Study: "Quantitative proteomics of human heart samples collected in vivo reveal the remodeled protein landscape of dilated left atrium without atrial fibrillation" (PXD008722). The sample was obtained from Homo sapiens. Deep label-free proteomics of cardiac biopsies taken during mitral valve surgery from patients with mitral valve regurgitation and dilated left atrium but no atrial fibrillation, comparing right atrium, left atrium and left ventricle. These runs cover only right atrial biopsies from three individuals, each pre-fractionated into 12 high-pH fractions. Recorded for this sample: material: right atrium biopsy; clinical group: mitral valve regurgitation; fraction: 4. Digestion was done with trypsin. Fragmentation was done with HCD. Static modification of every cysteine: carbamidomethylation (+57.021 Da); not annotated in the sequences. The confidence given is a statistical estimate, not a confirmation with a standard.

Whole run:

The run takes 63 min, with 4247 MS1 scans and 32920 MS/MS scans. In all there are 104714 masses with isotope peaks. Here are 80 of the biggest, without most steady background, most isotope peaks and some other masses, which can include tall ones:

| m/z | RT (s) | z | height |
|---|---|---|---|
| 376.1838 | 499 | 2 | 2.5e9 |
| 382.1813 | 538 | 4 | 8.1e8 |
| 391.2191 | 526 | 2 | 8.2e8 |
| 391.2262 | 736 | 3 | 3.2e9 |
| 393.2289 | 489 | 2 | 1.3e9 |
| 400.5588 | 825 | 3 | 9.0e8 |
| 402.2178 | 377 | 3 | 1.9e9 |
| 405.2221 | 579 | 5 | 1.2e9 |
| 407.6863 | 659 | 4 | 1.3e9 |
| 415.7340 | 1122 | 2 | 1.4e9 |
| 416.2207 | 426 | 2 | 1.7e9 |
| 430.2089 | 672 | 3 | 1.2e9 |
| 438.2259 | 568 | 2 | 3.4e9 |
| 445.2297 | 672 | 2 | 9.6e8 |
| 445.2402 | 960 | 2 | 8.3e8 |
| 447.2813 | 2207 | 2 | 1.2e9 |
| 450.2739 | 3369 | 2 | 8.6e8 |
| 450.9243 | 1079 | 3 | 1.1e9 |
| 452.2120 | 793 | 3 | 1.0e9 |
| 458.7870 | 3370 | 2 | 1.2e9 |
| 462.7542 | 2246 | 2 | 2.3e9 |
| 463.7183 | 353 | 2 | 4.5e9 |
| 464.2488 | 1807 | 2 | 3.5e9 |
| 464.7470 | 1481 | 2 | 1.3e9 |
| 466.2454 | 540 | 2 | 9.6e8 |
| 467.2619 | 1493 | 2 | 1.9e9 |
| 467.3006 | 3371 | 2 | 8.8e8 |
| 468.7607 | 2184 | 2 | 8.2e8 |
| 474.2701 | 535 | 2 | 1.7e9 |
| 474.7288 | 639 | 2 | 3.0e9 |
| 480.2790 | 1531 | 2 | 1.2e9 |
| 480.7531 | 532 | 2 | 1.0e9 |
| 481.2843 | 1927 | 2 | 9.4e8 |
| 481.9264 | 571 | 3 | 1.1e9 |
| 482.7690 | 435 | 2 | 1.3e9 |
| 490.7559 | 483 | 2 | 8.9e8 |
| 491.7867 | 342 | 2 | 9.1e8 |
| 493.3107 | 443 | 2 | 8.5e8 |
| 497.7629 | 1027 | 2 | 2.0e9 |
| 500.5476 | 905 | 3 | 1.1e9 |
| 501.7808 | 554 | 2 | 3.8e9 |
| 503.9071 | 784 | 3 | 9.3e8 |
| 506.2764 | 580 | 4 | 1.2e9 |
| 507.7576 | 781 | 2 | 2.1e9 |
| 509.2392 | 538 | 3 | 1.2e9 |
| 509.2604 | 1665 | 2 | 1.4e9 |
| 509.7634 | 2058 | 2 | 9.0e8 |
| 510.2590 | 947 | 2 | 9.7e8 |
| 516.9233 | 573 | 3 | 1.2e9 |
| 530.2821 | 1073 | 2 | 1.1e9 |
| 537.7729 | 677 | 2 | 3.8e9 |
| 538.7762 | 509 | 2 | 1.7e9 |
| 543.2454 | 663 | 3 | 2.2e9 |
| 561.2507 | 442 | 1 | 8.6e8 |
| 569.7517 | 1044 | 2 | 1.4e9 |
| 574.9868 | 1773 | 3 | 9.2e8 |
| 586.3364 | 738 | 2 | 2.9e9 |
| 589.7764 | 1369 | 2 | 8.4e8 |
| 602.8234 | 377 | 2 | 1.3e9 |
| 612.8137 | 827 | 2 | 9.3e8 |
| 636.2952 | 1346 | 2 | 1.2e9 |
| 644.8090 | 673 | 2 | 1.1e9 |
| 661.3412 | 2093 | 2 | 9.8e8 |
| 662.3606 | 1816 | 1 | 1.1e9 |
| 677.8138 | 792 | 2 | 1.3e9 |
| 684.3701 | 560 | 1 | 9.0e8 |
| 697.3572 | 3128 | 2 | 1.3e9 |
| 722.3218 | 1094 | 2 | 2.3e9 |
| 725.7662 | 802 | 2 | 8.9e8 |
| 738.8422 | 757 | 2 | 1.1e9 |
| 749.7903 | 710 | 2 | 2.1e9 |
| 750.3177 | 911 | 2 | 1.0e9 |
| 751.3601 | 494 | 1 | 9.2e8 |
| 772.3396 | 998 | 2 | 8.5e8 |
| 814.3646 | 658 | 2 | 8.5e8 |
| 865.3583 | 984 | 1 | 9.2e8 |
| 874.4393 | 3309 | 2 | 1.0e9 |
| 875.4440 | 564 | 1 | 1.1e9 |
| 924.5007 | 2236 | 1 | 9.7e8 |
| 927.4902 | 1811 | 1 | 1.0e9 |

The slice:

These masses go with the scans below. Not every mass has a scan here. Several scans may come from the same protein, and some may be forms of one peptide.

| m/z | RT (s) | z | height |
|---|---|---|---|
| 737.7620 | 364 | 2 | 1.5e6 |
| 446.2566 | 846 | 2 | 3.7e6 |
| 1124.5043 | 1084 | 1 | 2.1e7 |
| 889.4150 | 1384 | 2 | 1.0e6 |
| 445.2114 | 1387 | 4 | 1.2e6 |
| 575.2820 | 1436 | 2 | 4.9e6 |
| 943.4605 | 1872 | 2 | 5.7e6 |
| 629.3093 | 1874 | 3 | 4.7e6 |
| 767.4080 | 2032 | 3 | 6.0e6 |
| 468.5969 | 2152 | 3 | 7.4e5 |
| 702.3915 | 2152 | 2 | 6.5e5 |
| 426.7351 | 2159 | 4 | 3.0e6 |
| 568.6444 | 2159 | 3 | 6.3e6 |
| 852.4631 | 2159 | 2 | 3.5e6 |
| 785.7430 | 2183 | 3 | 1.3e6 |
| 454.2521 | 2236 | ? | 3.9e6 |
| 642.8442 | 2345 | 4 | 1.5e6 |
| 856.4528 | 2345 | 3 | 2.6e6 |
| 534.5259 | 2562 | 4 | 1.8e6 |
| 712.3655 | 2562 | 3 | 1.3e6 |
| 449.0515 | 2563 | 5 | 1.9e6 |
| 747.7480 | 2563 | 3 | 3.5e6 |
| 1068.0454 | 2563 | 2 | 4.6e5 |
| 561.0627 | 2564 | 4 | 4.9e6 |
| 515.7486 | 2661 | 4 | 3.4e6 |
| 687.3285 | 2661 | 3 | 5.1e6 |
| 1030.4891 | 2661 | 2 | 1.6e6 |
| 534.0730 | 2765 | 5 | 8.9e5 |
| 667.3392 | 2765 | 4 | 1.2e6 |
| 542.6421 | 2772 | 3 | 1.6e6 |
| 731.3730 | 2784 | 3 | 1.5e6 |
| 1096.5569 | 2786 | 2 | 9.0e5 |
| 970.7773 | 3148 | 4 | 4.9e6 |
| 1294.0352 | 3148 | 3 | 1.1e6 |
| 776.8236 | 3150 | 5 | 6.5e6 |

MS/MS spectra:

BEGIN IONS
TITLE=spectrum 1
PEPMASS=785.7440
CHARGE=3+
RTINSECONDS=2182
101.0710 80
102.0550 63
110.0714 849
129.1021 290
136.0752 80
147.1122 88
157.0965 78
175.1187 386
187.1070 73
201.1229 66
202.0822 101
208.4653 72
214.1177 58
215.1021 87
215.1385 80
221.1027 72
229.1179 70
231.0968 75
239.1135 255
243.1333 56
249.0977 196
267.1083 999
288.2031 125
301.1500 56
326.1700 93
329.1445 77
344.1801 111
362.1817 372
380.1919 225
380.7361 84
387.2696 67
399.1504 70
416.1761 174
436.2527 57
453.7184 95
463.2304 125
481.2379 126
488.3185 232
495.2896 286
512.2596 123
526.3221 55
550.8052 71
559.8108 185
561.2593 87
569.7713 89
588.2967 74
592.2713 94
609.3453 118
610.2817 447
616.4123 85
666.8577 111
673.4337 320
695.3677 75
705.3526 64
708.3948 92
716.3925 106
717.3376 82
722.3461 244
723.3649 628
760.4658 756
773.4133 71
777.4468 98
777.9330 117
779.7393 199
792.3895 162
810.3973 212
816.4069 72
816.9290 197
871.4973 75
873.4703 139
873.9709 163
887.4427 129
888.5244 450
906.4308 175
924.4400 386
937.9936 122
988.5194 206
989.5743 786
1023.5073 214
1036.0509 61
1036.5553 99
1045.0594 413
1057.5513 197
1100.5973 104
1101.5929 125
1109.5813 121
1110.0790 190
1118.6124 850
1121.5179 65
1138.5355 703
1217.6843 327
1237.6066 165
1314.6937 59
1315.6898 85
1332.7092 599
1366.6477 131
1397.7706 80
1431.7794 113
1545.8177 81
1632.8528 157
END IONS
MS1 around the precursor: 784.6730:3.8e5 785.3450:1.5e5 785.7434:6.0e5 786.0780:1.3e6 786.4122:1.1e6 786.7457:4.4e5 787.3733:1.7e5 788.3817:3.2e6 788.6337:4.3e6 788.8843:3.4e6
Labelled peaks:
101.0710,immonium Q
102.0550,immonium E
110.0714,immonium H
175.1187,y1
187.1070,int VD-CO
201.1229,int IS
202.0822,int SN
214.1177,int NV
215.1021,int VD
215.1385,int LT
229.1179,int VE
231.0968,int TE
239.1135,a2
243.1333,int EL
249.0977,b2-H2O
267.1083,b2
288.2031,y2
301.1500,int SNV
326.1700,int ELT-H2O
329.1445,int NVD
344.1801,int ELT
380.1919,b3
380.7361,y7++
387.2696,y3
416.1761,int SNVD
436.2527,y8-NH3++
453.7184,b8-H2O++
463.2304,b4-H2O
481.2379,b4
488.3185,y4
495.2896,y9++
512.2596,b9++
550.8052,y10-H2O++
559.8108,y10++
561.2593,b10-NH3++
569.7713,b10++
592.2713,b5-H2O
609.3453,y11++
610.2817,b5
616.4123,y5
666.8577,y12++
673.4337,y6
695.3677,a6
705.3526,b6-H2O
716.3925,y13++
723.3649,b6
760.4658,y7
773.4133,y14++
779.7393,p-H2O+++
792.3895,b7-H2O
810.3973,b7
816.9290,y15++
871.4973,y8-NH3
873.4703,y16++
873.9709,y16++ iso1
888.5244,y8
906.4308,b8-H2O
924.4400,b8
937.9936,y17++
988.5194,y18++
989.5743,y9
1023.5073,b9
1036.0509,y19-H2O++
1036.5553,y19-H2O++ iso1
1045.0594,y19++
1100.5973,y10-H2O
1101.5929,y10-NH3
1109.5813,y20++
1110.0790,y20++ iso1
1118.6124,y10
1121.5179,b10-NH3
1138.5355,b10
1217.6843,y11
1237.6066,b11
1314.6937,y12-H2O
1315.6898,y12-NH3
1332.7092,y12
1366.6477,b12
1431.7794,y13
1545.8177,y14
1632.8528,y15
Assignment: HELTEISNVDVETQSGKTVIR
Posterior probability: 99%
Source protein: Neuroblast differentiation-associated protein AHNAK (AHNAK, Q09666)

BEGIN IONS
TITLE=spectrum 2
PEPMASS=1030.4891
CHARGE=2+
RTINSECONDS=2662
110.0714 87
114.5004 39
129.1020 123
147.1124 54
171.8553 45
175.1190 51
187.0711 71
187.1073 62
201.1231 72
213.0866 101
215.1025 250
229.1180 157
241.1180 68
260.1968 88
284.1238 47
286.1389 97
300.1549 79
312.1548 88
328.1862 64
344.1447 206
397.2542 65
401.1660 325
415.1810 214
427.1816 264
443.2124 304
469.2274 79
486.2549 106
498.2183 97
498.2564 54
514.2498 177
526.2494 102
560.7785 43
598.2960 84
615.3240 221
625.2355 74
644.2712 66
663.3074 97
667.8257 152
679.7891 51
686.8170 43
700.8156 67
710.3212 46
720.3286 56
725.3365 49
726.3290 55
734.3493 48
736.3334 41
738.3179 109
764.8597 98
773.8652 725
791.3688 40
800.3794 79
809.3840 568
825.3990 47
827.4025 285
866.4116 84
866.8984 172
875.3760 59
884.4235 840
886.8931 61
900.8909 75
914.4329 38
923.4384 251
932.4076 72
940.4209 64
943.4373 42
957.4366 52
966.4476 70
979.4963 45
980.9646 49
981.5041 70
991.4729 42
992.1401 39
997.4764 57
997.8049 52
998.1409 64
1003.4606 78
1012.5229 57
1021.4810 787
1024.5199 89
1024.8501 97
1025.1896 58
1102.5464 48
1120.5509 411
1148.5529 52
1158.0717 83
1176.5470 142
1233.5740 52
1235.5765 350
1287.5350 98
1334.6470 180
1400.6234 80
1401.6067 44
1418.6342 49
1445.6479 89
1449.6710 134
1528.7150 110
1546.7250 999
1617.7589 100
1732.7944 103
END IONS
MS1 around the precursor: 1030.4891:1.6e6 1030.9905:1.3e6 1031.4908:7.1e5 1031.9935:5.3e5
Labelled peaks:
110.0714,immonium H
129.1020,y1-H2O
147.1124,y1
187.0711,int DA
187.1073,a2
201.1231,int DI-CO
213.0866,int PD
215.1025,b2
229.1180,int DI
260.1968,y2
284.1238,int DAP
300.1549,int IDA
312.1548,int PDV
328.1862,b3
344.1447,int DID
397.2542,y3
415.1810,int DIDA
427.1816,int PDVD
443.2124,b4
486.2549,a5
514.2498,b5
526.2494,int PDVDV
560.7785,y9++
598.2960,y4-NH3
615.3240,y4
663.3074,int PDVDVH
667.8257,y11++
725.3365,y12++
726.3290,b7
764.8597,y13-H2O++
773.8652,y13++
800.3794,y14-H2O++
809.3840,y14++
825.3990,b8
827.4025,y6
866.4116,y7-H2O
866.8984,y15++
884.4235,y7
900.8909,b16++
914.4329,y16-H2O++
923.4384,y16++
940.4209,b9
957.4366,b17++
1021.4810,y8
1102.5464,y9-H2O
1120.5509,y9
1148.5529,a11
1176.5470,b11
1233.5740,b12
1235.5765,y10
1334.6470,y11
1445.6479,b14
1449.6710,y12
1528.7150,y13-H2O
1546.7250,y13
1617.7589,y14
1732.7944,y15
Assignment: VDIDAPDVDVHGPDW(diox)HLK
Posterior probability: 90%
Source protein: Neuroblast differentiation-associated protein AHNAK (AHNAK, Q09666)

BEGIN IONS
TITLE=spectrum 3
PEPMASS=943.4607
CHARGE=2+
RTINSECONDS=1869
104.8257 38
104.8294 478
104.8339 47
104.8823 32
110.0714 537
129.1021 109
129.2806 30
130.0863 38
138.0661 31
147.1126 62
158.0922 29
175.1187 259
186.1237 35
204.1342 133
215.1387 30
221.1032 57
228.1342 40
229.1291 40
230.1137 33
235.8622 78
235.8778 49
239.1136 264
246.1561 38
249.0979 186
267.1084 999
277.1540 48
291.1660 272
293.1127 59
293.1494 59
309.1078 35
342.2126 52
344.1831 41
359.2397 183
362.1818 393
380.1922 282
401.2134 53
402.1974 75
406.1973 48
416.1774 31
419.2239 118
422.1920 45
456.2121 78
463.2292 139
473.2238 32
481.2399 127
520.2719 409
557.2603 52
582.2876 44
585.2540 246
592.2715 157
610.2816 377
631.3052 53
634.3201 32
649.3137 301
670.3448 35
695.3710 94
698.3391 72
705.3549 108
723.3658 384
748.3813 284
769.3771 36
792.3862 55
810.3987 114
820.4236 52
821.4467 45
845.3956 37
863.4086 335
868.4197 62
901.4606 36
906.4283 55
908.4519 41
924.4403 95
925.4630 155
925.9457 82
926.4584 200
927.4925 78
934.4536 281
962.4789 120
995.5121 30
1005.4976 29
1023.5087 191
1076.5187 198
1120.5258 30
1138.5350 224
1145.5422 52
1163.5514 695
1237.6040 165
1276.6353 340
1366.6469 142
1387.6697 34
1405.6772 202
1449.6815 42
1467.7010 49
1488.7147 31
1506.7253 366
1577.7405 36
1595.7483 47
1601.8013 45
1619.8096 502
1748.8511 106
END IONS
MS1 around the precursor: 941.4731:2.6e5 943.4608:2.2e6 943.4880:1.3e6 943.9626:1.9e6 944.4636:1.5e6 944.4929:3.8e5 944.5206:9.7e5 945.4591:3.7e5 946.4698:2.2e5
Relative to scan 1, this peptide measures about 469.30 Da lighter. Shared peaks include scan 1's b5, b6, b7, b8, b9, b10, b11 and b12. Shifted by that mass: scan 1's y5 to 147.1126 (y1 here), y6 to 204.1342 (y2 here), y7 to 291.1660 (y3 here), y8 to 419.2239 (y4 here), y9 to 520.2719 (y5 here).
Labelled peaks:
110.0714,immonium H
129.1021,y1-H2O
130.0863,y1-NH3
147.1126,y1
186.1237,y2-H2O
204.1342,y2
215.1387,int LT
230.1137,int TQ
239.1136,a2
249.0979,b2-H2O
267.1084,b2
291.1660,y3
344.1831,int ELT
362.1818,b3-H2O
380.1922,b3
401.2134,y4-H2O
402.1974,y4-NH3
416.1774,int SNVD
419.2239,y4
463.2292,b4-H2O
473.2238,y9-NH3++
481.2399,b4
520.2719,y5
582.2876,a5
592.2715,b5-H2O
610.2816,b5
631.3052,y6-H2O
649.3137,y6
695.3710,a6
705.3549,b6-H2O
723.3658,b6
748.3813,y7
792.3862,b7-H2O
810.3987,b7
845.3956,y8-H2O
863.4086,y8
906.4283,b8-H2O
924.4403,b8
934.4536,p-H2O++
962.4789,y9
995.5121,a9
1005.4976,b9-H2O
1023.5087,b9
1076.5187,y10
1120.5258,b10-H2O
1138.5350,b10
1145.5422,y11-H2O
1163.5514,y11
1237.6040,b11
1276.6353,y12
1366.6469,b12
1387.6697,y13-H2O
1405.6772,y13
1449.6815,b13-H2O
1467.7010,b13
1488.7147,y14-H2O
1506.7253,y14
1577.7405,b14-H2O
1595.7483,b14
1601.8013,y15-H2O
1619.8096,y15
1748.8511,y16
Assignment: HELTEISNVDVETQSGK
Posterior probability: 99%
Source protein: Neuroblast differentiation-associated protein AHNAK (AHNAK, Q09666)

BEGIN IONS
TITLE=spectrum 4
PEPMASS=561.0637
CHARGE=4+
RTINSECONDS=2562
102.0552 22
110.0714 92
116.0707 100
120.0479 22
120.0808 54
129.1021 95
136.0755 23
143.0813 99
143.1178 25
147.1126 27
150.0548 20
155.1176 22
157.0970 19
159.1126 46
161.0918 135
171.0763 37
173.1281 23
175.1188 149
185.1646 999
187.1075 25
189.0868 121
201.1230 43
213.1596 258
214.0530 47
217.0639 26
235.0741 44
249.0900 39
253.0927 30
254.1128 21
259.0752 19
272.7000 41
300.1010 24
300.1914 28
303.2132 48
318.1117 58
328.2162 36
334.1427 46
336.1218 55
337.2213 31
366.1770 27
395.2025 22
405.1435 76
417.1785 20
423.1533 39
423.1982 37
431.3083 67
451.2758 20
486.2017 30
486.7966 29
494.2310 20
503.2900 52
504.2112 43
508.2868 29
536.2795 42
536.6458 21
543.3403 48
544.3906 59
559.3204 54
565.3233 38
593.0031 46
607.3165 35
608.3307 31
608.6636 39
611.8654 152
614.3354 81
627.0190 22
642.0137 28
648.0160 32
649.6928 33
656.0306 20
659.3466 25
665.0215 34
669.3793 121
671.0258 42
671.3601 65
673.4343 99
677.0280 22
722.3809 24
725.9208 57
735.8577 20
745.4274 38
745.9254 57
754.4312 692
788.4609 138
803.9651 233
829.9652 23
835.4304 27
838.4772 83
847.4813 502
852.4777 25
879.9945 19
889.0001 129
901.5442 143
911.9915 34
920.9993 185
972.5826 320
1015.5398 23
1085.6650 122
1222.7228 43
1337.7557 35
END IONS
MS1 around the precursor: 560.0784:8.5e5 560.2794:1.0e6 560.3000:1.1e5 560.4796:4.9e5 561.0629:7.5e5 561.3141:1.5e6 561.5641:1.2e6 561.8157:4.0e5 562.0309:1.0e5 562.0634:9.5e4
Labelled peaks:
102.0552,immonium E
110.0714,immonium H
129.1021,int VG-CO
157.0970,int VG
159.1126,int SV-CO
161.0918,int ST-CO
171.0763,int ST-H2O
173.1281,int IS-CO
175.1188,y1
185.1646,a2
187.1075,int SV
189.0868,int ST
201.1230,int IS
213.1596,b2
217.0639,int M(ox)S-H2O
235.0741,int M(ox)S
249.0900,int TM(ox)
253.0927,int DH
272.7000,y4++
300.1914,b3
303.2132,y2
318.1117,int STM(ox)-H2O
328.2162,y5-H2O++
334.1427,int M(ox)SV
336.1218,int STM(ox)
337.2213,y5++
366.1770,int IDH
423.1533,int STM(ox)S
423.1982,int GIDH
431.3083,y3
451.2758,y7++
486.7966,y8++
503.2900,y13+++
543.3403,y9++
544.3906,y4
565.3233,y15+++
611.8654,y10++
614.3354,y16+++
648.0160,y17+++
669.3793,y11++
673.4343,y5
677.0280,y18+++
725.9208,y12++
745.4274,y13-H2O++
745.9254,y13-NH3++
754.4312,y13++
788.4609,y6
803.9651,y14++
838.4772,y15-H2O++
847.4813,y15++
889.0001,y16-CH4SO++
901.5442,y7
911.9915,y16-H2O++
920.9993,y16++
972.5826,y8
1085.6650,y9
1222.7228,y10
1337.7557,y11
Assignment: VISTM(ox)SVGIDHLALDEIKKR
Posterior probability: 99%
Source protein: Glyoxylate reductase/hydroxypyruvate reductase (GRHPR, Q9UBQ7)

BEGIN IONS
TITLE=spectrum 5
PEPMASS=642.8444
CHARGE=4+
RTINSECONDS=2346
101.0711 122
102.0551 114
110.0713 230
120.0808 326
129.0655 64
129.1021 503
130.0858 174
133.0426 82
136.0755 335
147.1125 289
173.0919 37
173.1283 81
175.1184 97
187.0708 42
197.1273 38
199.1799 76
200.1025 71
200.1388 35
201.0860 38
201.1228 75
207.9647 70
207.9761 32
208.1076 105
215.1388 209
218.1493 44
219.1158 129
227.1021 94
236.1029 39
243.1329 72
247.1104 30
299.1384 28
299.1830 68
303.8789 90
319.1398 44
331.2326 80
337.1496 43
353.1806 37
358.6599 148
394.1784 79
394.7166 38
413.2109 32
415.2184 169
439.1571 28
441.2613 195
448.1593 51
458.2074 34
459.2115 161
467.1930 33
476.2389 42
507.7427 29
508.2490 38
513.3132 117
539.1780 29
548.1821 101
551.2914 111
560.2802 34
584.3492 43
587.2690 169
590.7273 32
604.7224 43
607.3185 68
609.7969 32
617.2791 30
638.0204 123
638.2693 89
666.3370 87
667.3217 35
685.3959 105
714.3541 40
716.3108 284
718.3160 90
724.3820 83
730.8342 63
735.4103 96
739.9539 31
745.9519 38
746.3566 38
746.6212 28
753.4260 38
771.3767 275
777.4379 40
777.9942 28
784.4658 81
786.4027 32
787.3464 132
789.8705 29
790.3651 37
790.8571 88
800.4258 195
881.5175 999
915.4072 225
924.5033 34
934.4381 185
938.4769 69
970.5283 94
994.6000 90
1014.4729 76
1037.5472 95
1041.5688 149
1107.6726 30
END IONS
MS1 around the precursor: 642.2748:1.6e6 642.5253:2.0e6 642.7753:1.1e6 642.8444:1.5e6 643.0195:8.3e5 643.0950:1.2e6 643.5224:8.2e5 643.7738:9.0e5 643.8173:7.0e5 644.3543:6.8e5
Labelled peaks:
101.0711,immonium Q
102.0551,immonium E
120.0808,immonium F
129.1021,y1-H2O
130.0858,y1-NH3
133.0426,immonium C(cam)
147.1125,y1
299.1830,b3
319.1398,int FGN
358.6599,b6++
394.1784,b7++
413.2109,int GNQL
441.2613,y8++
458.2074,b8++
459.2115,b4
507.7427,b9++
508.2490,int PPNAQ
587.2690,b5
607.3185,int PPNAQV
716.3108,b6
730.8342,b13++
777.4379,y14++
784.4658,y7
787.3464,b7
881.5175,y8
915.4072,b8
994.6000,y9
1014.4729,b9
Assignment: RAACQEAQVFGNQLIPPNAQVKK selected as M+1
Posterior probability: 99%
Source protein: Acylglycerol kinase, mitochondrial (AGK, Q53H12)

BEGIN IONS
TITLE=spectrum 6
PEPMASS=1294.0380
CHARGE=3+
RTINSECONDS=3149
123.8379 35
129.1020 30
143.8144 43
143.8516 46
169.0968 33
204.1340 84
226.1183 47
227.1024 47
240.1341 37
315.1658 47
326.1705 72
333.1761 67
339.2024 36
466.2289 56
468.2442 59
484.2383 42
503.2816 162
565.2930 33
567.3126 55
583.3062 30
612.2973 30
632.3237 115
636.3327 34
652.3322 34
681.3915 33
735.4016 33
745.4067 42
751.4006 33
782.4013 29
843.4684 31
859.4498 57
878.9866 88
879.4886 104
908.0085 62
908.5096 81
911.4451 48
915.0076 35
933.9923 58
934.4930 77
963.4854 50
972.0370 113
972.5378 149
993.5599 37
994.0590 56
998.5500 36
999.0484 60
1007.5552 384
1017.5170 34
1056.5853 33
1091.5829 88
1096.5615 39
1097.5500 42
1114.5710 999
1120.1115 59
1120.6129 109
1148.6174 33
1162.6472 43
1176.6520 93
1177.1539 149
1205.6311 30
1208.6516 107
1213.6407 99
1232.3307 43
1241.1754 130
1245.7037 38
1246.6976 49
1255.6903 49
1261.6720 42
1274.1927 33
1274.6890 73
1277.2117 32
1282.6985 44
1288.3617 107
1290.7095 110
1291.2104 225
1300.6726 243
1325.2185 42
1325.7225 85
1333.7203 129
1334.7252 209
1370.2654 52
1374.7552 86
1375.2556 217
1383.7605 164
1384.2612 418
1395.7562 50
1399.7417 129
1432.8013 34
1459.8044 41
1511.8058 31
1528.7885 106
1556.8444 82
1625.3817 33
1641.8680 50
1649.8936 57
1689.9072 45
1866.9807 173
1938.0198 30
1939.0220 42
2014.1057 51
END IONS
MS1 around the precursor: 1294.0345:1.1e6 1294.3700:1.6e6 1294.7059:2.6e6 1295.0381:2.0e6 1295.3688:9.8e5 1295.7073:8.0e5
Labelled peaks:
129.1020,y1-H2O
169.0968,b2-H2O
204.1340,y2
226.1183,int PQ
227.1024,int PE
240.1341,b3-H2O
315.1658,y3-H2O
326.1705,int PEV
333.1761,y3
339.2024,int PQL
466.2289,b5-H2O
468.2442,int PQLE
484.2383,b5
503.2816,y5
565.2930,b6-H2O
567.3126,int PQLEV
583.3062,b6
612.2973,int PSANIE
632.3237,y6
652.3322,b7-H2O
735.4016,b16-H2O++
745.4067,y7
751.4006,b8-H2O
859.4498,y8
908.0085,b19++
908.5096,b19++ iso1
933.9923,y18++
934.4930,y18++ iso1
963.4854,b10
972.0370,b20++
972.5378,b20++ iso1
998.5500,b21-H2O++
999.0484,b21-NH3++
1007.5552,b21++
1017.5170,y10
1091.5829,b11
1096.5615,y11-H2O
1097.5500,y11-NH3
1114.5710,y11
1120.1115,b23++
1120.6129,b23++ iso1
1176.6520,b24++
1177.1539,b24++ iso1
1205.6311,b13
1213.6407,y12
1241.1754,b25++
1274.1927,y25++
1274.6890,y25++ iso1
1288.3617,p-NH3+++
1290.7095,b26++
1291.2104,b26++ iso1
1300.6726,y13
1325.2185,b27-H2O++
1325.7225,b27-NH3++
1333.7203,b14
1334.7252,b14 iso1
1374.7552,b28-H2O++
1375.2556,b28-NH3++
1383.7605,b28++
1384.2612,b28++ iso1
1399.7417,y14
1528.7885,y15
1641.8680,y16
1689.9072,y34-H2O++
1866.9807,y18
1938.0198,y19
1939.0220,y19 iso1
2014.1057,b21
Assignment: VSAPEVSVGHKGGKPGLTIQAPQLEVSVPSANIEGLEGK
Posterior probability: 99%
Source protein: Neuroblast differentiation-associated protein AHNAK (AHNAK, Q09666)

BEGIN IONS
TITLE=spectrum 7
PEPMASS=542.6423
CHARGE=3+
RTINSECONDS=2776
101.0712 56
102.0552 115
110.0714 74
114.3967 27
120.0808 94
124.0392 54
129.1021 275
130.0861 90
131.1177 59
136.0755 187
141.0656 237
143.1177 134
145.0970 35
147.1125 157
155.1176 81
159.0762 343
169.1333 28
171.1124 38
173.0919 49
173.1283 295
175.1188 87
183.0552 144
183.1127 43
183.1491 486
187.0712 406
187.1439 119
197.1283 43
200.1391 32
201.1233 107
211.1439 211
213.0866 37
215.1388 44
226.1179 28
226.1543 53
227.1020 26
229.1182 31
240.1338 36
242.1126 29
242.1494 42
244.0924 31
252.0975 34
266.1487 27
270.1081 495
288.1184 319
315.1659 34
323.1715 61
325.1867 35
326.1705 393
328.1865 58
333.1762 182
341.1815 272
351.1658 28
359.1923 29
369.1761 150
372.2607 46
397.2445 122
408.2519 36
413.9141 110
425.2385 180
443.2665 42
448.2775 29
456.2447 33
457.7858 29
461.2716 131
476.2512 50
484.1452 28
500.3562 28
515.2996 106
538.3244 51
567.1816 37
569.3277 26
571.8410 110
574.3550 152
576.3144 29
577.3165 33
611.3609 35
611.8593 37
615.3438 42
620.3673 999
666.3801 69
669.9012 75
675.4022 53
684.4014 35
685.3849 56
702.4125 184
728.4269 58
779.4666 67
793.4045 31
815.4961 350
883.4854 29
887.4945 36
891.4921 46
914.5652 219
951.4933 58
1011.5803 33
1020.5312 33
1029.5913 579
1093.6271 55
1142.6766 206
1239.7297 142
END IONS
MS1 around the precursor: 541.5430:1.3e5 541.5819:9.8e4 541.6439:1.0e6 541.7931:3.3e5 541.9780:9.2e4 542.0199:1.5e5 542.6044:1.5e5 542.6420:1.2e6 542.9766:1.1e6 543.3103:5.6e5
Labelled peaks:
101.0712,immonium Q
102.0552,immonium E
129.1021,y1-H2O
130.0861,y1-NH3
147.1125,y1
159.0762,a2
169.1333,int VP-CO
173.1283,int TV-CO
183.1127,int TV-H2O
183.1491,int PL-CO
187.0712,b2
197.1283,int VP
201.1233,int TV
211.1439,int PL
229.1182,int LD
242.1494,int LQ
270.1081,b3-H2O
288.1184,b3
315.1659,y3-H2O
326.1705,int PLD
328.1865,int LDV
333.1762,y3
369.1761,b4-H2O
408.2519,y7++
425.2385,int VPLD
456.2447,int DVLQ
457.7858,y8++
461.2716,y4
515.2996,y9++
538.3244,int PLDVL
571.8410,y10++
574.3550,y5
611.3609,y11-H2O++
611.8593,y11-NH3++
620.3673,y11++
666.3801,int PLDVLQ
669.9012,y12++
684.4014,y6-H2O
685.3849,y6-NH3
702.4125,y6
793.4045,b8-H2O
815.4961,y7
914.5652,y8
1011.5803,y9-H2O
1029.5913,y9
1142.6766,y10
1239.7297,y11
Assignment: GETVPLDVLQIKGEK
Posterior probability: 99%
Source protein: Acylglycerol kinase, mitochondrial (AGK, Q53H12)

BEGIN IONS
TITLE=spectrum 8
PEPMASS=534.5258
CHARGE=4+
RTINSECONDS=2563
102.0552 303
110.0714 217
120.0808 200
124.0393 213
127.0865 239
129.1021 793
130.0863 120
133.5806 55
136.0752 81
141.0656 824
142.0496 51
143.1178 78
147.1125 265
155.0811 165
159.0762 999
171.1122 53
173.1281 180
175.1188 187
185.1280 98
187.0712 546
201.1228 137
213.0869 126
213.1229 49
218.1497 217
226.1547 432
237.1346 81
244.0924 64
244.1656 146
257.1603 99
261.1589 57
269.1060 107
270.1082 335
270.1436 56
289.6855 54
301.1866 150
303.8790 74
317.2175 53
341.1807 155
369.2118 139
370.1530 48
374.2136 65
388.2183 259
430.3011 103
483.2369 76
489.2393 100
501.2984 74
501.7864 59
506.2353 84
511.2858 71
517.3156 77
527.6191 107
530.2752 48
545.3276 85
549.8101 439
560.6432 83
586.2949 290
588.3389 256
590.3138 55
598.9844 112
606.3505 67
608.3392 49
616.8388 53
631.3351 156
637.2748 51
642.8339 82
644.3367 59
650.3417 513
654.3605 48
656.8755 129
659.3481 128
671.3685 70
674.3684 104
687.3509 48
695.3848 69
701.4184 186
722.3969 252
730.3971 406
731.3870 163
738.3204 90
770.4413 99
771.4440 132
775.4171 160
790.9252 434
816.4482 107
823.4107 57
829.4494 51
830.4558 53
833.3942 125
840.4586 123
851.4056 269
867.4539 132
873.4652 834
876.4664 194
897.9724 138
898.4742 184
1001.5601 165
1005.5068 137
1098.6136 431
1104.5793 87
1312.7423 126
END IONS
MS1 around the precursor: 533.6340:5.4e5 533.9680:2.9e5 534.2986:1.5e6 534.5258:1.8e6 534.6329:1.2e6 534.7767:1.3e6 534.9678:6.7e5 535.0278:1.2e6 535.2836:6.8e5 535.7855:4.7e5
Labelled peaks:
102.0552,immonium E
110.0714,immonium H
127.0865,int GP-CO
129.1021,y1-H2O
130.0863,y1-NH3
147.1125,y1
155.0811,int GP
159.0762,a2
173.1281,int IS-CO
187.0712,b2
201.1228,int IS
213.0869,int PD
226.1547,y2-H2O
237.1346,int VH
244.0924,b3
244.1656,y2
269.1060,int HM
270.1082,int GPD
301.1866,y3
370.1530,int HMT
388.2183,y4
483.2369,int HMTL
501.2984,y5
511.2858,int PKGDI
527.6191,y15+++
549.8101,y11++
560.6432,y16+++
588.3389,y6
598.9844,y17+++
606.3505,y12++
631.3351,y18+++
650.3417,y19+++
656.8755,y13++
701.4184,y7
722.3969,y14++
790.9252,y15++
816.4482,y8
840.4586,y16++
873.4652,y9
897.9724,y17++
898.4742,y17++ iso1
1001.5601,y10
1098.6136,y11
1312.7423,y13
Assignment: GEGPDVHMTLPKGDISISGPK
Posterior probability: 99%
Source protein: Neuroblast differentiation-associated protein AHNAK (AHNAK, Q09666)

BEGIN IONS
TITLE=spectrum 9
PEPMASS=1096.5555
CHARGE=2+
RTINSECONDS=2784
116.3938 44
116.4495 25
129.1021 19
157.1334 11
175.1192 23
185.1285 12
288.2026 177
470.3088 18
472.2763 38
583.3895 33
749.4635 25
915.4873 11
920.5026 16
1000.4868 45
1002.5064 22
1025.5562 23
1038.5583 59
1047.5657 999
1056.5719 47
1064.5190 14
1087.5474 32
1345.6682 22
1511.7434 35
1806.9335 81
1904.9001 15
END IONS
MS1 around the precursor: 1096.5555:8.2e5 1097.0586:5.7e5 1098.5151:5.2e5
Labelled peaks:
175.1192,y1
288.2026,y2
470.3088,b4
583.3895,b5
749.4635,b7-H3PO4
915.4873,y9
1000.4868,b21-H2O++
1002.5064,y10
1047.5657,p-H3PO4++
1087.5474,p-H2O++
1345.6682,y15
1511.7434,y17-H3PO4
1806.9335,b20-H3PO4
1904.9001,b20
Assignment: TVIRLPS(ph)GSGAASPTGSAVDIR
Posterior probability: 85%
Next best: something else, 15%
Source protein: Neuroblast differentiation-associated protein AHNAK (AHNAK, Q09666)

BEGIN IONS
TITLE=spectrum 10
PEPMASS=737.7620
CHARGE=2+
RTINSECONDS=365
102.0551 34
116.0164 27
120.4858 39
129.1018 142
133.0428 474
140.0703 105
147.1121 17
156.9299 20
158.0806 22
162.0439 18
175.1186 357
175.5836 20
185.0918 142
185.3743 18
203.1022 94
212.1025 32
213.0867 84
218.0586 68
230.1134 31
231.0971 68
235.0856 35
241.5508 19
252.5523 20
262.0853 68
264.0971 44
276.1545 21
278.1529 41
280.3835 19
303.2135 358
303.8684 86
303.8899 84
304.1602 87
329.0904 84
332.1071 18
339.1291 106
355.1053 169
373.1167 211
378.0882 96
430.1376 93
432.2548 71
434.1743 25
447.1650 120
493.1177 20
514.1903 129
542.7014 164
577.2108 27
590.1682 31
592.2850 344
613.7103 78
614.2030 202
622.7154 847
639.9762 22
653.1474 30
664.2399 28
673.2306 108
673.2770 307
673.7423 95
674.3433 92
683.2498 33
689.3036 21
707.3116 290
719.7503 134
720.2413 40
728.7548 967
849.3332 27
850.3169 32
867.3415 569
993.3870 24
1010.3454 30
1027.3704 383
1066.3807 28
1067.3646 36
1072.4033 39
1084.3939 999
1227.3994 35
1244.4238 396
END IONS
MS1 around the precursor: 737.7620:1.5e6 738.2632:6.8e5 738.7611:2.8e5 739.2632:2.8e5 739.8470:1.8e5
Labelled peaks:
102.0551,a1
133.0428,immonium C(cam)
175.1186,y1
203.1022,a2
213.0867,b2-H2O
218.0586,int CG
231.0971,b2
262.0853,int TC
303.2135,y2
373.1167,b3-H2O
378.0882,int CGC
430.1376,b4-H2O
432.2548,y3
434.1743,y6++
493.1177,int GCCD
514.1903,y7++
542.7014,y8++
590.1682,b5-H2O
592.2850,y4
613.7103,y9-H2O++
614.2030,y9-NH3++
622.7154,y9++
664.2399,y10-H2O++
689.3036,y5-H2O
707.3116,y5
728.7548,p-H2O++
849.3332,y6-H2O
850.3169,y6-NH3
867.3415,y6
1010.3454,y7-NH3
1027.3704,y7
1066.3807,y8-H2O
1067.3646,y8-NH3
1084.3939,y8
1227.3994,y9-NH3
1244.4238,y9
Assignment: ETCGCCDCEKR
Posterior probability: 99%
Source protein: Collagen alpha-2(VI) chain (COL6A2, P12110)

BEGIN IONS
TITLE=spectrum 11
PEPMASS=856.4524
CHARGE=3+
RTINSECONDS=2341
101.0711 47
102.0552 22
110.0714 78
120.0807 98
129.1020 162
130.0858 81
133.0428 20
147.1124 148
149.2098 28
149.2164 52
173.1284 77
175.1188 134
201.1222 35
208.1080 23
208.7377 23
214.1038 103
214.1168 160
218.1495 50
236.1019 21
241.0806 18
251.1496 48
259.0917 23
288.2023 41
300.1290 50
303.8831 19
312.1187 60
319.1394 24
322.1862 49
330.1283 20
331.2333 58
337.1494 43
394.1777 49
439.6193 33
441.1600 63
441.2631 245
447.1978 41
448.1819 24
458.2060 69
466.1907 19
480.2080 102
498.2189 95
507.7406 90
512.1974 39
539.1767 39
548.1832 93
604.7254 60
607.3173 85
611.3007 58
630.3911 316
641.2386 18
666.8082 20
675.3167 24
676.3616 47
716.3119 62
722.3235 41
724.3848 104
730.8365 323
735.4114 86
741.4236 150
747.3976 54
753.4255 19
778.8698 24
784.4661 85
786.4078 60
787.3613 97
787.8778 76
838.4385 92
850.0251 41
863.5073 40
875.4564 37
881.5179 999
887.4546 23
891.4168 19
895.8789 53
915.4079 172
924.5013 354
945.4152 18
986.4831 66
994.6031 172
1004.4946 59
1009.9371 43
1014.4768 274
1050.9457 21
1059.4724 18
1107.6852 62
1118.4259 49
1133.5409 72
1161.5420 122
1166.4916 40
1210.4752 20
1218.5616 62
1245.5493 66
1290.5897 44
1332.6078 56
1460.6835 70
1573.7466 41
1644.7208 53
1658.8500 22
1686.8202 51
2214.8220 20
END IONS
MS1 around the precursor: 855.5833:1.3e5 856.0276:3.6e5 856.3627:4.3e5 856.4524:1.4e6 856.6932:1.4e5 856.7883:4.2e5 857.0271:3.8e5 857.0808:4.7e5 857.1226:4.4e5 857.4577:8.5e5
Labelled peaks:
101.0711,immonium Q
102.0552,immonium E
120.0807,immonium F
129.1020,y1-H2O
130.0858,y1-NH3
133.0428,immonium C(cam)
147.1124,y1
300.1290,int GNQ
319.1394,int FGN
394.1777,b7++
441.2631,y8++
447.1978,int FGNQ
458.2060,b8++
507.7406,b9++
607.3173,int PPNAQV
666.8082,b12++
716.3119,b6
722.3235,b13-NH3++
730.8365,b13++
778.8698,b14-NH3++
784.4661,y7
881.5179,y8
915.4079,b8
986.4831,a9
994.6031,y9
1014.4768,b9
1107.6852,y10
1161.5420,b10
1218.5616,b11
1332.6078,b12
1573.7466,b14
1686.8202,b15
Assignment: RAACQEAQVFGNQLIPPNAQVKK
Posterior probability: 99%
Source protein: Acylglycerol kinase, mitochondrial (AGK, Q53H12)

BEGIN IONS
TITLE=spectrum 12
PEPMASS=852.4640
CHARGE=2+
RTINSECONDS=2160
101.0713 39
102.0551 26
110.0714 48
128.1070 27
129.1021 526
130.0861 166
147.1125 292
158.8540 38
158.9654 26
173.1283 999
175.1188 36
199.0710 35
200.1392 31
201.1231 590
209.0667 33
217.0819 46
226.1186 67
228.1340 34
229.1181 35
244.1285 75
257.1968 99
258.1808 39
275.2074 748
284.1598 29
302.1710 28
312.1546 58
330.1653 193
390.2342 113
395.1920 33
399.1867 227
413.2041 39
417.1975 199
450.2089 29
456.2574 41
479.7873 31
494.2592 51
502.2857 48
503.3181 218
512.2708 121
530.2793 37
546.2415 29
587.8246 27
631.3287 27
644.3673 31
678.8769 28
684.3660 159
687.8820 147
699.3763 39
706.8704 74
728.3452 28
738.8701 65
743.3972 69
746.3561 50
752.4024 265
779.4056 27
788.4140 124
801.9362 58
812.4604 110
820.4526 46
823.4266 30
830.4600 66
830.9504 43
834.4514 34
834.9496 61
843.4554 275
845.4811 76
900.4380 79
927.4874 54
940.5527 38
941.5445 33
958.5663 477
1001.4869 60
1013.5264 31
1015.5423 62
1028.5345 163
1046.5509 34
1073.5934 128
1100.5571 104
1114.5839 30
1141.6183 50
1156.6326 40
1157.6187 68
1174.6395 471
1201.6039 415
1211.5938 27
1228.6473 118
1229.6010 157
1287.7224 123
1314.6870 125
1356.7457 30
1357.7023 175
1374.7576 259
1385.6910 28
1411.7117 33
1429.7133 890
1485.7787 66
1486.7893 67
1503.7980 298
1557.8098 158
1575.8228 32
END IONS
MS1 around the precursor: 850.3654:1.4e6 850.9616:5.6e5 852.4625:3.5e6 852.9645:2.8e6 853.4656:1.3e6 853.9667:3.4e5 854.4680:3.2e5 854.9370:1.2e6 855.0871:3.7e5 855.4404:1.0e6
Labelled peaks:
102.0551,immonium E
129.1021,y1-H2O
130.0861,y1-NH3
147.1125,y1
173.1283,a2
199.0710,int ES-H2O
201.1231,b2
217.0819,int ES
229.1181,int VE
244.1285,int DK
257.1968,y2-H2O
258.1808,y2-NH3
275.2074,y2
302.1710,a3
312.1546,b3-H2O
330.1653,b3
390.2342,y3
399.1867,b4-H2O
417.1975,b4
456.2574,int DIRA
479.7873,y8++
502.2857,a5
503.3181,y4
512.2708,b5-H2O
530.2793,b5
587.8246,y10++
631.3287,b6
644.3673,y11++
678.8769,y12-H2O++
687.8820,y12++
728.3452,b7-H2O
743.3972,y13-H2O++
746.3561,b7
752.4024,y13++
779.4056,b14++
801.9362,y14++
843.4554,p-H2O++
845.4811,y7
940.5527,y8-H2O
941.5445,y8-NH3
958.5663,y8
1015.5423,b9
1073.5934,y9
1156.6326,y10-H2O
1157.6187,y10-NH3
1174.6395,y10
1201.6039,b11
1287.7224,y11
1314.6870,b12
1356.7457,y12-H2O
1374.7576,y12
1411.7117,b13-H2O
1429.7133,b13
1485.7787,y13-H2O
1486.7893,y13-H2O iso1
1503.7980,y13
1557.8098,b14
Assignment: TVESITDIRADIDKK
Posterior probability: 99%
Source protein: Lysosome-associated membrane glycoprotein 1 (LAMP1, P11279)

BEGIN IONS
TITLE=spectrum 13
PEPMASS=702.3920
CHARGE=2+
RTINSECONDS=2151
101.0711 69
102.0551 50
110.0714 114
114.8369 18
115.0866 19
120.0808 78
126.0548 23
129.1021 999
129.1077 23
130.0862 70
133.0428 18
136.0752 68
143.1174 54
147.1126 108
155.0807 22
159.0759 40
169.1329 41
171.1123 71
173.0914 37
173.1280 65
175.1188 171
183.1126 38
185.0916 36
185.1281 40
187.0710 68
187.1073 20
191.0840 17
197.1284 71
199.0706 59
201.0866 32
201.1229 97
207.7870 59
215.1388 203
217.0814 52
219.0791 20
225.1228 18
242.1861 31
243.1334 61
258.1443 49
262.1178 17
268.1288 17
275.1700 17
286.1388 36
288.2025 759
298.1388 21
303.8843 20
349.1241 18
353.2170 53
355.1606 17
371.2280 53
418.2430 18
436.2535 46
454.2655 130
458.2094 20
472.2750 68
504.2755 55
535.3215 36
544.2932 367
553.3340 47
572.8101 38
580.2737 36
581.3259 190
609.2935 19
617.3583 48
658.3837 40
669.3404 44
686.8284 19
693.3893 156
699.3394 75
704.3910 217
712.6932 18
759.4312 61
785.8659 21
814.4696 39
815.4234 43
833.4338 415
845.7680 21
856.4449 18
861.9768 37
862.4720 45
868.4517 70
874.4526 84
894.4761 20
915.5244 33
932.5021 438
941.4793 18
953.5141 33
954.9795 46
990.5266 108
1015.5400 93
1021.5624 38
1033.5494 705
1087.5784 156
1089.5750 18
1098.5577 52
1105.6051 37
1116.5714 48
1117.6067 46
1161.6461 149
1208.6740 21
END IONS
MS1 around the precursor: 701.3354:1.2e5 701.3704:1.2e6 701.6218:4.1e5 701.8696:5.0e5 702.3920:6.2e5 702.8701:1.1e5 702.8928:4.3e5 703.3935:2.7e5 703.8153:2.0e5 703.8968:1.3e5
Labelled peaks:
102.0551,a1
173.1280,int TV-CO
175.1188,y1
183.1126,int TV-H2O
199.0706,int ES-H2O
201.1229,int TV
215.1388,a2
217.0814,int ES
225.1228,b2-H2O
242.1861,int IK
243.1334,b2
288.2025,y2
353.2170,b3-H2O
371.2280,b3
454.2655,b4-H2O
472.2750,b4
504.2755,y4
553.3340,b5-H2O
572.8101,y10-NH3++
581.3259,y10++
617.3583,y5
693.3893,p-H2O++
704.3910,y6
815.4234,y7-H2O
833.4338,y7
932.5021,y8
1015.5400,y9-H2O
1033.5494,y9
1098.5577,b10-H2O
1116.5714,b10
1161.6461,y10
Assignment: EIKTVESITDIR
Posterior probability: 99%
Source protein: Lysosome-associated membrane glycoprotein 1 (LAMP1, P11279)

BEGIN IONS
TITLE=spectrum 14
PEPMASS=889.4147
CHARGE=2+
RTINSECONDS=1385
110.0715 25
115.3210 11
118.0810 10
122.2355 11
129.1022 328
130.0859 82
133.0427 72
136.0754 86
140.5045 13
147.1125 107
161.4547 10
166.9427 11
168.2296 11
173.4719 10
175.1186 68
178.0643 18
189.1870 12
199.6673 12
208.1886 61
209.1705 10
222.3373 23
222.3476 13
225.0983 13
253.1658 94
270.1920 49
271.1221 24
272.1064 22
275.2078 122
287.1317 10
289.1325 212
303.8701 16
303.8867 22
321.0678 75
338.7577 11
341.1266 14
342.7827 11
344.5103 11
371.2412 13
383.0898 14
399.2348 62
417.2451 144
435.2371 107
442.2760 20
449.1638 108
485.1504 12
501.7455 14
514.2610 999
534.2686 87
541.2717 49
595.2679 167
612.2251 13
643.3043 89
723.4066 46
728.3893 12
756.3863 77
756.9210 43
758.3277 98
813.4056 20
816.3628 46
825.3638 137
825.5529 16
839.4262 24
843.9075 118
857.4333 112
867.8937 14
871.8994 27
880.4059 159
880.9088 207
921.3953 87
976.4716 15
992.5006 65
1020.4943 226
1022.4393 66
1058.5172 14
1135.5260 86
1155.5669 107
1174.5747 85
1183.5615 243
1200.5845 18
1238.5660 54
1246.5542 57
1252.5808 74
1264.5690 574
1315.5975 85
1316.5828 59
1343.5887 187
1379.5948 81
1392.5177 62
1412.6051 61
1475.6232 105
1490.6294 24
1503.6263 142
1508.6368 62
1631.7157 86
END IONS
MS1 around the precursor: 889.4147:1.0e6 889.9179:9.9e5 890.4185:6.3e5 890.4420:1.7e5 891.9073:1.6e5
Labelled peaks:
129.1022,y1-H2O
130.0859,y1-NH3
133.0427,immonium C(cam)
136.0754,immonium Y
147.1125,y1
253.1658,b2-NH3
270.1920,b2
275.2078,y2
289.1325,int CK
321.0678,int CC
371.2412,a3
399.2348,b3
435.2371,y3
449.1638,int CCK
501.7455,b8-H2O++
514.2610,b4
595.2679,y4
612.2251,int YCCK
643.3043,b5
728.3893,a6
756.3863,b6
758.3277,y5
816.3628,b12++
839.4262,b7-H2O
857.4333,b7
880.4059,p-H2O++
880.9088,p-NH3++
921.3953,y6
992.5006,a8
1020.4943,b8
1022.4393,y7
1135.5260,y8
1155.5669,a9
1183.5615,b9
1246.5542,y9-H2O
1264.5690,y9
1315.5975,a10
1343.5887,b10
1379.5948,y10
1475.6232,a11
1490.6294,y11-H2O
1503.6263,b11
1508.6368,y11
1631.7157,b12
Assignment: LREN(deam)ELTYYCCKK
Posterior probability: 99%
Source protein: CD59 glycoprotein (CD59, P13987)

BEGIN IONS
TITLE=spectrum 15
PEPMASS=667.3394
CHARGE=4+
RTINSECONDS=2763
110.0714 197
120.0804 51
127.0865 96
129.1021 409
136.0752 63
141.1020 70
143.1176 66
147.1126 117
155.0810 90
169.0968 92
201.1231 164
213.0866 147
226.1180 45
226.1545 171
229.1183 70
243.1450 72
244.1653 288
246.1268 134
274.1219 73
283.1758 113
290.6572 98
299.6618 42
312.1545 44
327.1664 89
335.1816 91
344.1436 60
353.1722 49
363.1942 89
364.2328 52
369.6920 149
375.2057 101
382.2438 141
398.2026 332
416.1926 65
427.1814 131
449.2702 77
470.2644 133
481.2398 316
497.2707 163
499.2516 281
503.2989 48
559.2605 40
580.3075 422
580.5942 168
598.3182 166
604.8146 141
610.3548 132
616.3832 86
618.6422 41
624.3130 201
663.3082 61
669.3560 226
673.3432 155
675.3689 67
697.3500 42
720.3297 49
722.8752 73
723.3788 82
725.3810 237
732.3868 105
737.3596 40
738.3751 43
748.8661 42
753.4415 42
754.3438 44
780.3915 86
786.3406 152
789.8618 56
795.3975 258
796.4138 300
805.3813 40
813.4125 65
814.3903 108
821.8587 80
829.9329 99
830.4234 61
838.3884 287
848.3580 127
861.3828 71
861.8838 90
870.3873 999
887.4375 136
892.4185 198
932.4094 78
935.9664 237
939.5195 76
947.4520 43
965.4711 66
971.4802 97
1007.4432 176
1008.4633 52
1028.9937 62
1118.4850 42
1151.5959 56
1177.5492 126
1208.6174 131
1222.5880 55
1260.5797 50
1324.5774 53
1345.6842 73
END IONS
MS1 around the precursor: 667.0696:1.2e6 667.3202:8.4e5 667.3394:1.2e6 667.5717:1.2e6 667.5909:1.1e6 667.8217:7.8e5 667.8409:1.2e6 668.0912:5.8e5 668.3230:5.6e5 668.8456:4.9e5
Labelled peaks:
110.0714,immonium H
127.0865,a2
129.1021,y1-H2O
147.1126,y1
155.0810,b2
226.1545,y2-H2O
244.1653,y2
283.1758,b3
312.1545,int PDV
344.1436,int DID
363.1942,b7++
364.2328,b4-H2O
375.2057,y3
382.2438,b4
427.1814,int PDVD
470.2644,y7++
497.2707,b5
503.2989,y4
604.8146,y10++
610.3548,b6
616.3832,y5
624.3130,y16+++
663.3082,int PDVDVH
673.3432,y11++
722.8752,y12++
723.3788,y12++ iso1
725.3810,b7
753.4415,y6
780.3915,y13++
795.3975,y21+++
796.4138,b8
829.9329,y14++
887.4375,y15++
935.9664,y16++
939.5195,y7
971.4802,y17++
1028.9937,y18++
1151.5959,y9
1208.6174,y10
1222.5880,b12
1345.6842,y11
Assignment: GPKVDIDAPDVDVHGPDWHLKMPK
Posterior probability: 99%
Source protein: Neuroblast differentiation-associated protein AHNAK (AHNAK, Q09666)

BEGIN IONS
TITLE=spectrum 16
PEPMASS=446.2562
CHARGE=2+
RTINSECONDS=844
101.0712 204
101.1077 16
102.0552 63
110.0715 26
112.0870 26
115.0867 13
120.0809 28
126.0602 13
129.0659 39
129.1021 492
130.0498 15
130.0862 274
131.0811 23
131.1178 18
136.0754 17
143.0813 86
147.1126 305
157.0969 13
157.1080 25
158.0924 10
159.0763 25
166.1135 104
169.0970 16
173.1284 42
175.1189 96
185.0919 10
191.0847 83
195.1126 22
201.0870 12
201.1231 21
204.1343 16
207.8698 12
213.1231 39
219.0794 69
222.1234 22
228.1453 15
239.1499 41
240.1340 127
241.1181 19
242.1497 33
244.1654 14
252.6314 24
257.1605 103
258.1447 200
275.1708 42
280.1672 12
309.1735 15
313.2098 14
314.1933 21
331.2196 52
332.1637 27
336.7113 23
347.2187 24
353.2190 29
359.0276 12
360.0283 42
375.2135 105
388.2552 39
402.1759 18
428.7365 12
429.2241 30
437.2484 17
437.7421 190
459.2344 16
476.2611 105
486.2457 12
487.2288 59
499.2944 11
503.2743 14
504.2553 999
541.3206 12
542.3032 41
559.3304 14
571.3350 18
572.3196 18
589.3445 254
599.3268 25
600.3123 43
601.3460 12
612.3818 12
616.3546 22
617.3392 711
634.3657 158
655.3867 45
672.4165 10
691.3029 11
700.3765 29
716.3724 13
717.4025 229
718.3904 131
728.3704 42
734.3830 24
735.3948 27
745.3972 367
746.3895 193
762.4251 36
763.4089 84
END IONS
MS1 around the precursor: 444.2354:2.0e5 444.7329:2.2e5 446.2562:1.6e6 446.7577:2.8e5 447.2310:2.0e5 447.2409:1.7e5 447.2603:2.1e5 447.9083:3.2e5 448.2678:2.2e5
Labelled peaks:
101.0712,immonium Q
101.1077,immonium K
102.0552,immonium E
112.0870,immonium R-NH3
120.0809,immonium F
129.1021,y1-H2O
130.0862,y1-NH3
147.1126,y1
228.1453,b2
242.1497,int LQ
252.6314,b4++
257.1605,y2-H2O
258.1447,y2-NH3
275.1708,y2
309.1735,b5++
347.2187,a3
375.2135,b3
388.2552,y3
437.2484,p-H2O++
437.7421,p-NH3++
476.2611,a4
486.2457,b4-H2O
487.2288,b4-NH3
504.2553,b4
589.3445,a5
599.3268,b5-H2O
600.3123,b5-NH3
617.3392,b5
717.4025,a6
728.3704,b6-NH3
735.3948,y6
745.3972,b6
Assignment: RAFELQK
Posterior probability: 99%
Source protein: Flotillin-2 (FLOT2, Q14254)

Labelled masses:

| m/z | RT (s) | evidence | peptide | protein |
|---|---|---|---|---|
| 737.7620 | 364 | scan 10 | ETCGCCDCEKR | COL6A2 |
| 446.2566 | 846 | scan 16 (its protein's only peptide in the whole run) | RAFELQK | FLOT2 (rests on one peptide) |
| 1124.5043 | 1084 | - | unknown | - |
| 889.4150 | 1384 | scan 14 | LREN(deam)ELTYYCCKK | CD59 |
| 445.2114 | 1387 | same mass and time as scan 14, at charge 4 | LREN(deam)ELTYYCCKK | CD59 |
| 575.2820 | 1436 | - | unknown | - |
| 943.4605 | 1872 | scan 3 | HELTEISNVDVETQSGK | AHNAK |
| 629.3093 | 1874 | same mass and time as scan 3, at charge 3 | HELTEISNVDVETQSGK | AHNAK |
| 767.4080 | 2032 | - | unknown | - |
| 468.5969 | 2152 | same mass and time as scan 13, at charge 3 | EIKTVESITDIR | LAMP1 |
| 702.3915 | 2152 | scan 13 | EIKTVESITDIR | LAMP1 |
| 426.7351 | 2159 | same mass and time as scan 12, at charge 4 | TVESITDIRADIDKK | LAMP1 |
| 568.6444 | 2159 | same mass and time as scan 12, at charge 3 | TVESITDIRADIDKK | LAMP1 |
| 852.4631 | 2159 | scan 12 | TVESITDIRADIDKK | LAMP1 |
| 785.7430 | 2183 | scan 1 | HELTEISNVDVETQSGKTVIR | AHNAK |
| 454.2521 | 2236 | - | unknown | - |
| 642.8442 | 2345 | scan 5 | RAACQEAQVFGNQLIPPNAQVKK selected as M+1 | AGK |
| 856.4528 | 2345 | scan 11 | RAACQEAQVFGNQLIPPNAQVKK | AGK |
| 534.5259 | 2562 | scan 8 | GEGPDVHMTLPKGDISISGPK | AHNAK |
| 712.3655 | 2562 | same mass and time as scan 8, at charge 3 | GEGPDVHMTLPKGDISISGPK | AHNAK |
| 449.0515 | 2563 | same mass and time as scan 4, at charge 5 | VISTM(ox)SVGIDHLALDEIKKR | GRHPR |
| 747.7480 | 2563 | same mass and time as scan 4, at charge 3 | VISTM(ox)SVGIDHLALDEIKKR | GRHPR |
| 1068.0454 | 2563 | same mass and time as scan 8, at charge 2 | GEGPDVHMTLPKGDISISGPK | AHNAK |
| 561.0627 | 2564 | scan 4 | VISTM(ox)SVGIDHLALDEIKKR | GRHPR |
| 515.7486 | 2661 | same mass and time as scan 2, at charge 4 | VDIDAPDVDVHGPDW(diox)HLK | AHNAK |
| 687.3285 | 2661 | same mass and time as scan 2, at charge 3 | VDIDAPDVDVHGPDW(diox)HLK | AHNAK |
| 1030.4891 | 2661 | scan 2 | VDIDAPDVDVHGPDW(diox)HLK | AHNAK |
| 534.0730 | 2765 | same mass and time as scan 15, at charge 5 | GPKVDIDAPDVDVHGPDWHLKMPK | AHNAK |
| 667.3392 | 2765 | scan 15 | GPKVDIDAPDVDVHGPDWHLKMPK | AHNAK |
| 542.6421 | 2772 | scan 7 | GETVPLDVLQIKGEK | AGK |
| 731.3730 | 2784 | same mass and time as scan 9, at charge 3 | TVIRLPS(ph)GSGAASPTGSAVDIR | AHNAK |
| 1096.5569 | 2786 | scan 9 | TVIRLPS(ph)GSGAASPTGSAVDIR | AHNAK |
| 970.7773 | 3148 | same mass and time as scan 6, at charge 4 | VSAPEVSVGHKGGKPGLTIQAPQLEVSVPSANIEGLEGK | AHNAK |
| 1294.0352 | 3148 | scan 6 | VSAPEVSVGHKGGKPGLTIQAPQLEVSVPSANIEGLEGK | AHNAK |
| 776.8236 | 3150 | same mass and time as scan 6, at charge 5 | VSAPEVSVGHKGGKPGLTIQAPQLEVSVPSANIEGLEGK | AHNAK |

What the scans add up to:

- Scans 1, 2, 3, 6, 8, 9 and 15: 7 peptides of Neuroblast differentiation-associated protein AHNAK (AHNAK, Q09666). These scans cover residues 187-225, 331-369, 643-663 and 728-751 of its 5890 residues.
- Scans 5, 7 and 11: 2 peptides of Acylglycerol kinase, mitochondrial (AGK, Q53H12). These scans cover residues 40-62 and 185-199 of its 422 residues.
- Scans 12 and 13: 2 peptides of Lysosome-associated membrane glycoprotein 1 (LAMP1, P11279). These scans cover residues 135-152 of its 417 residues.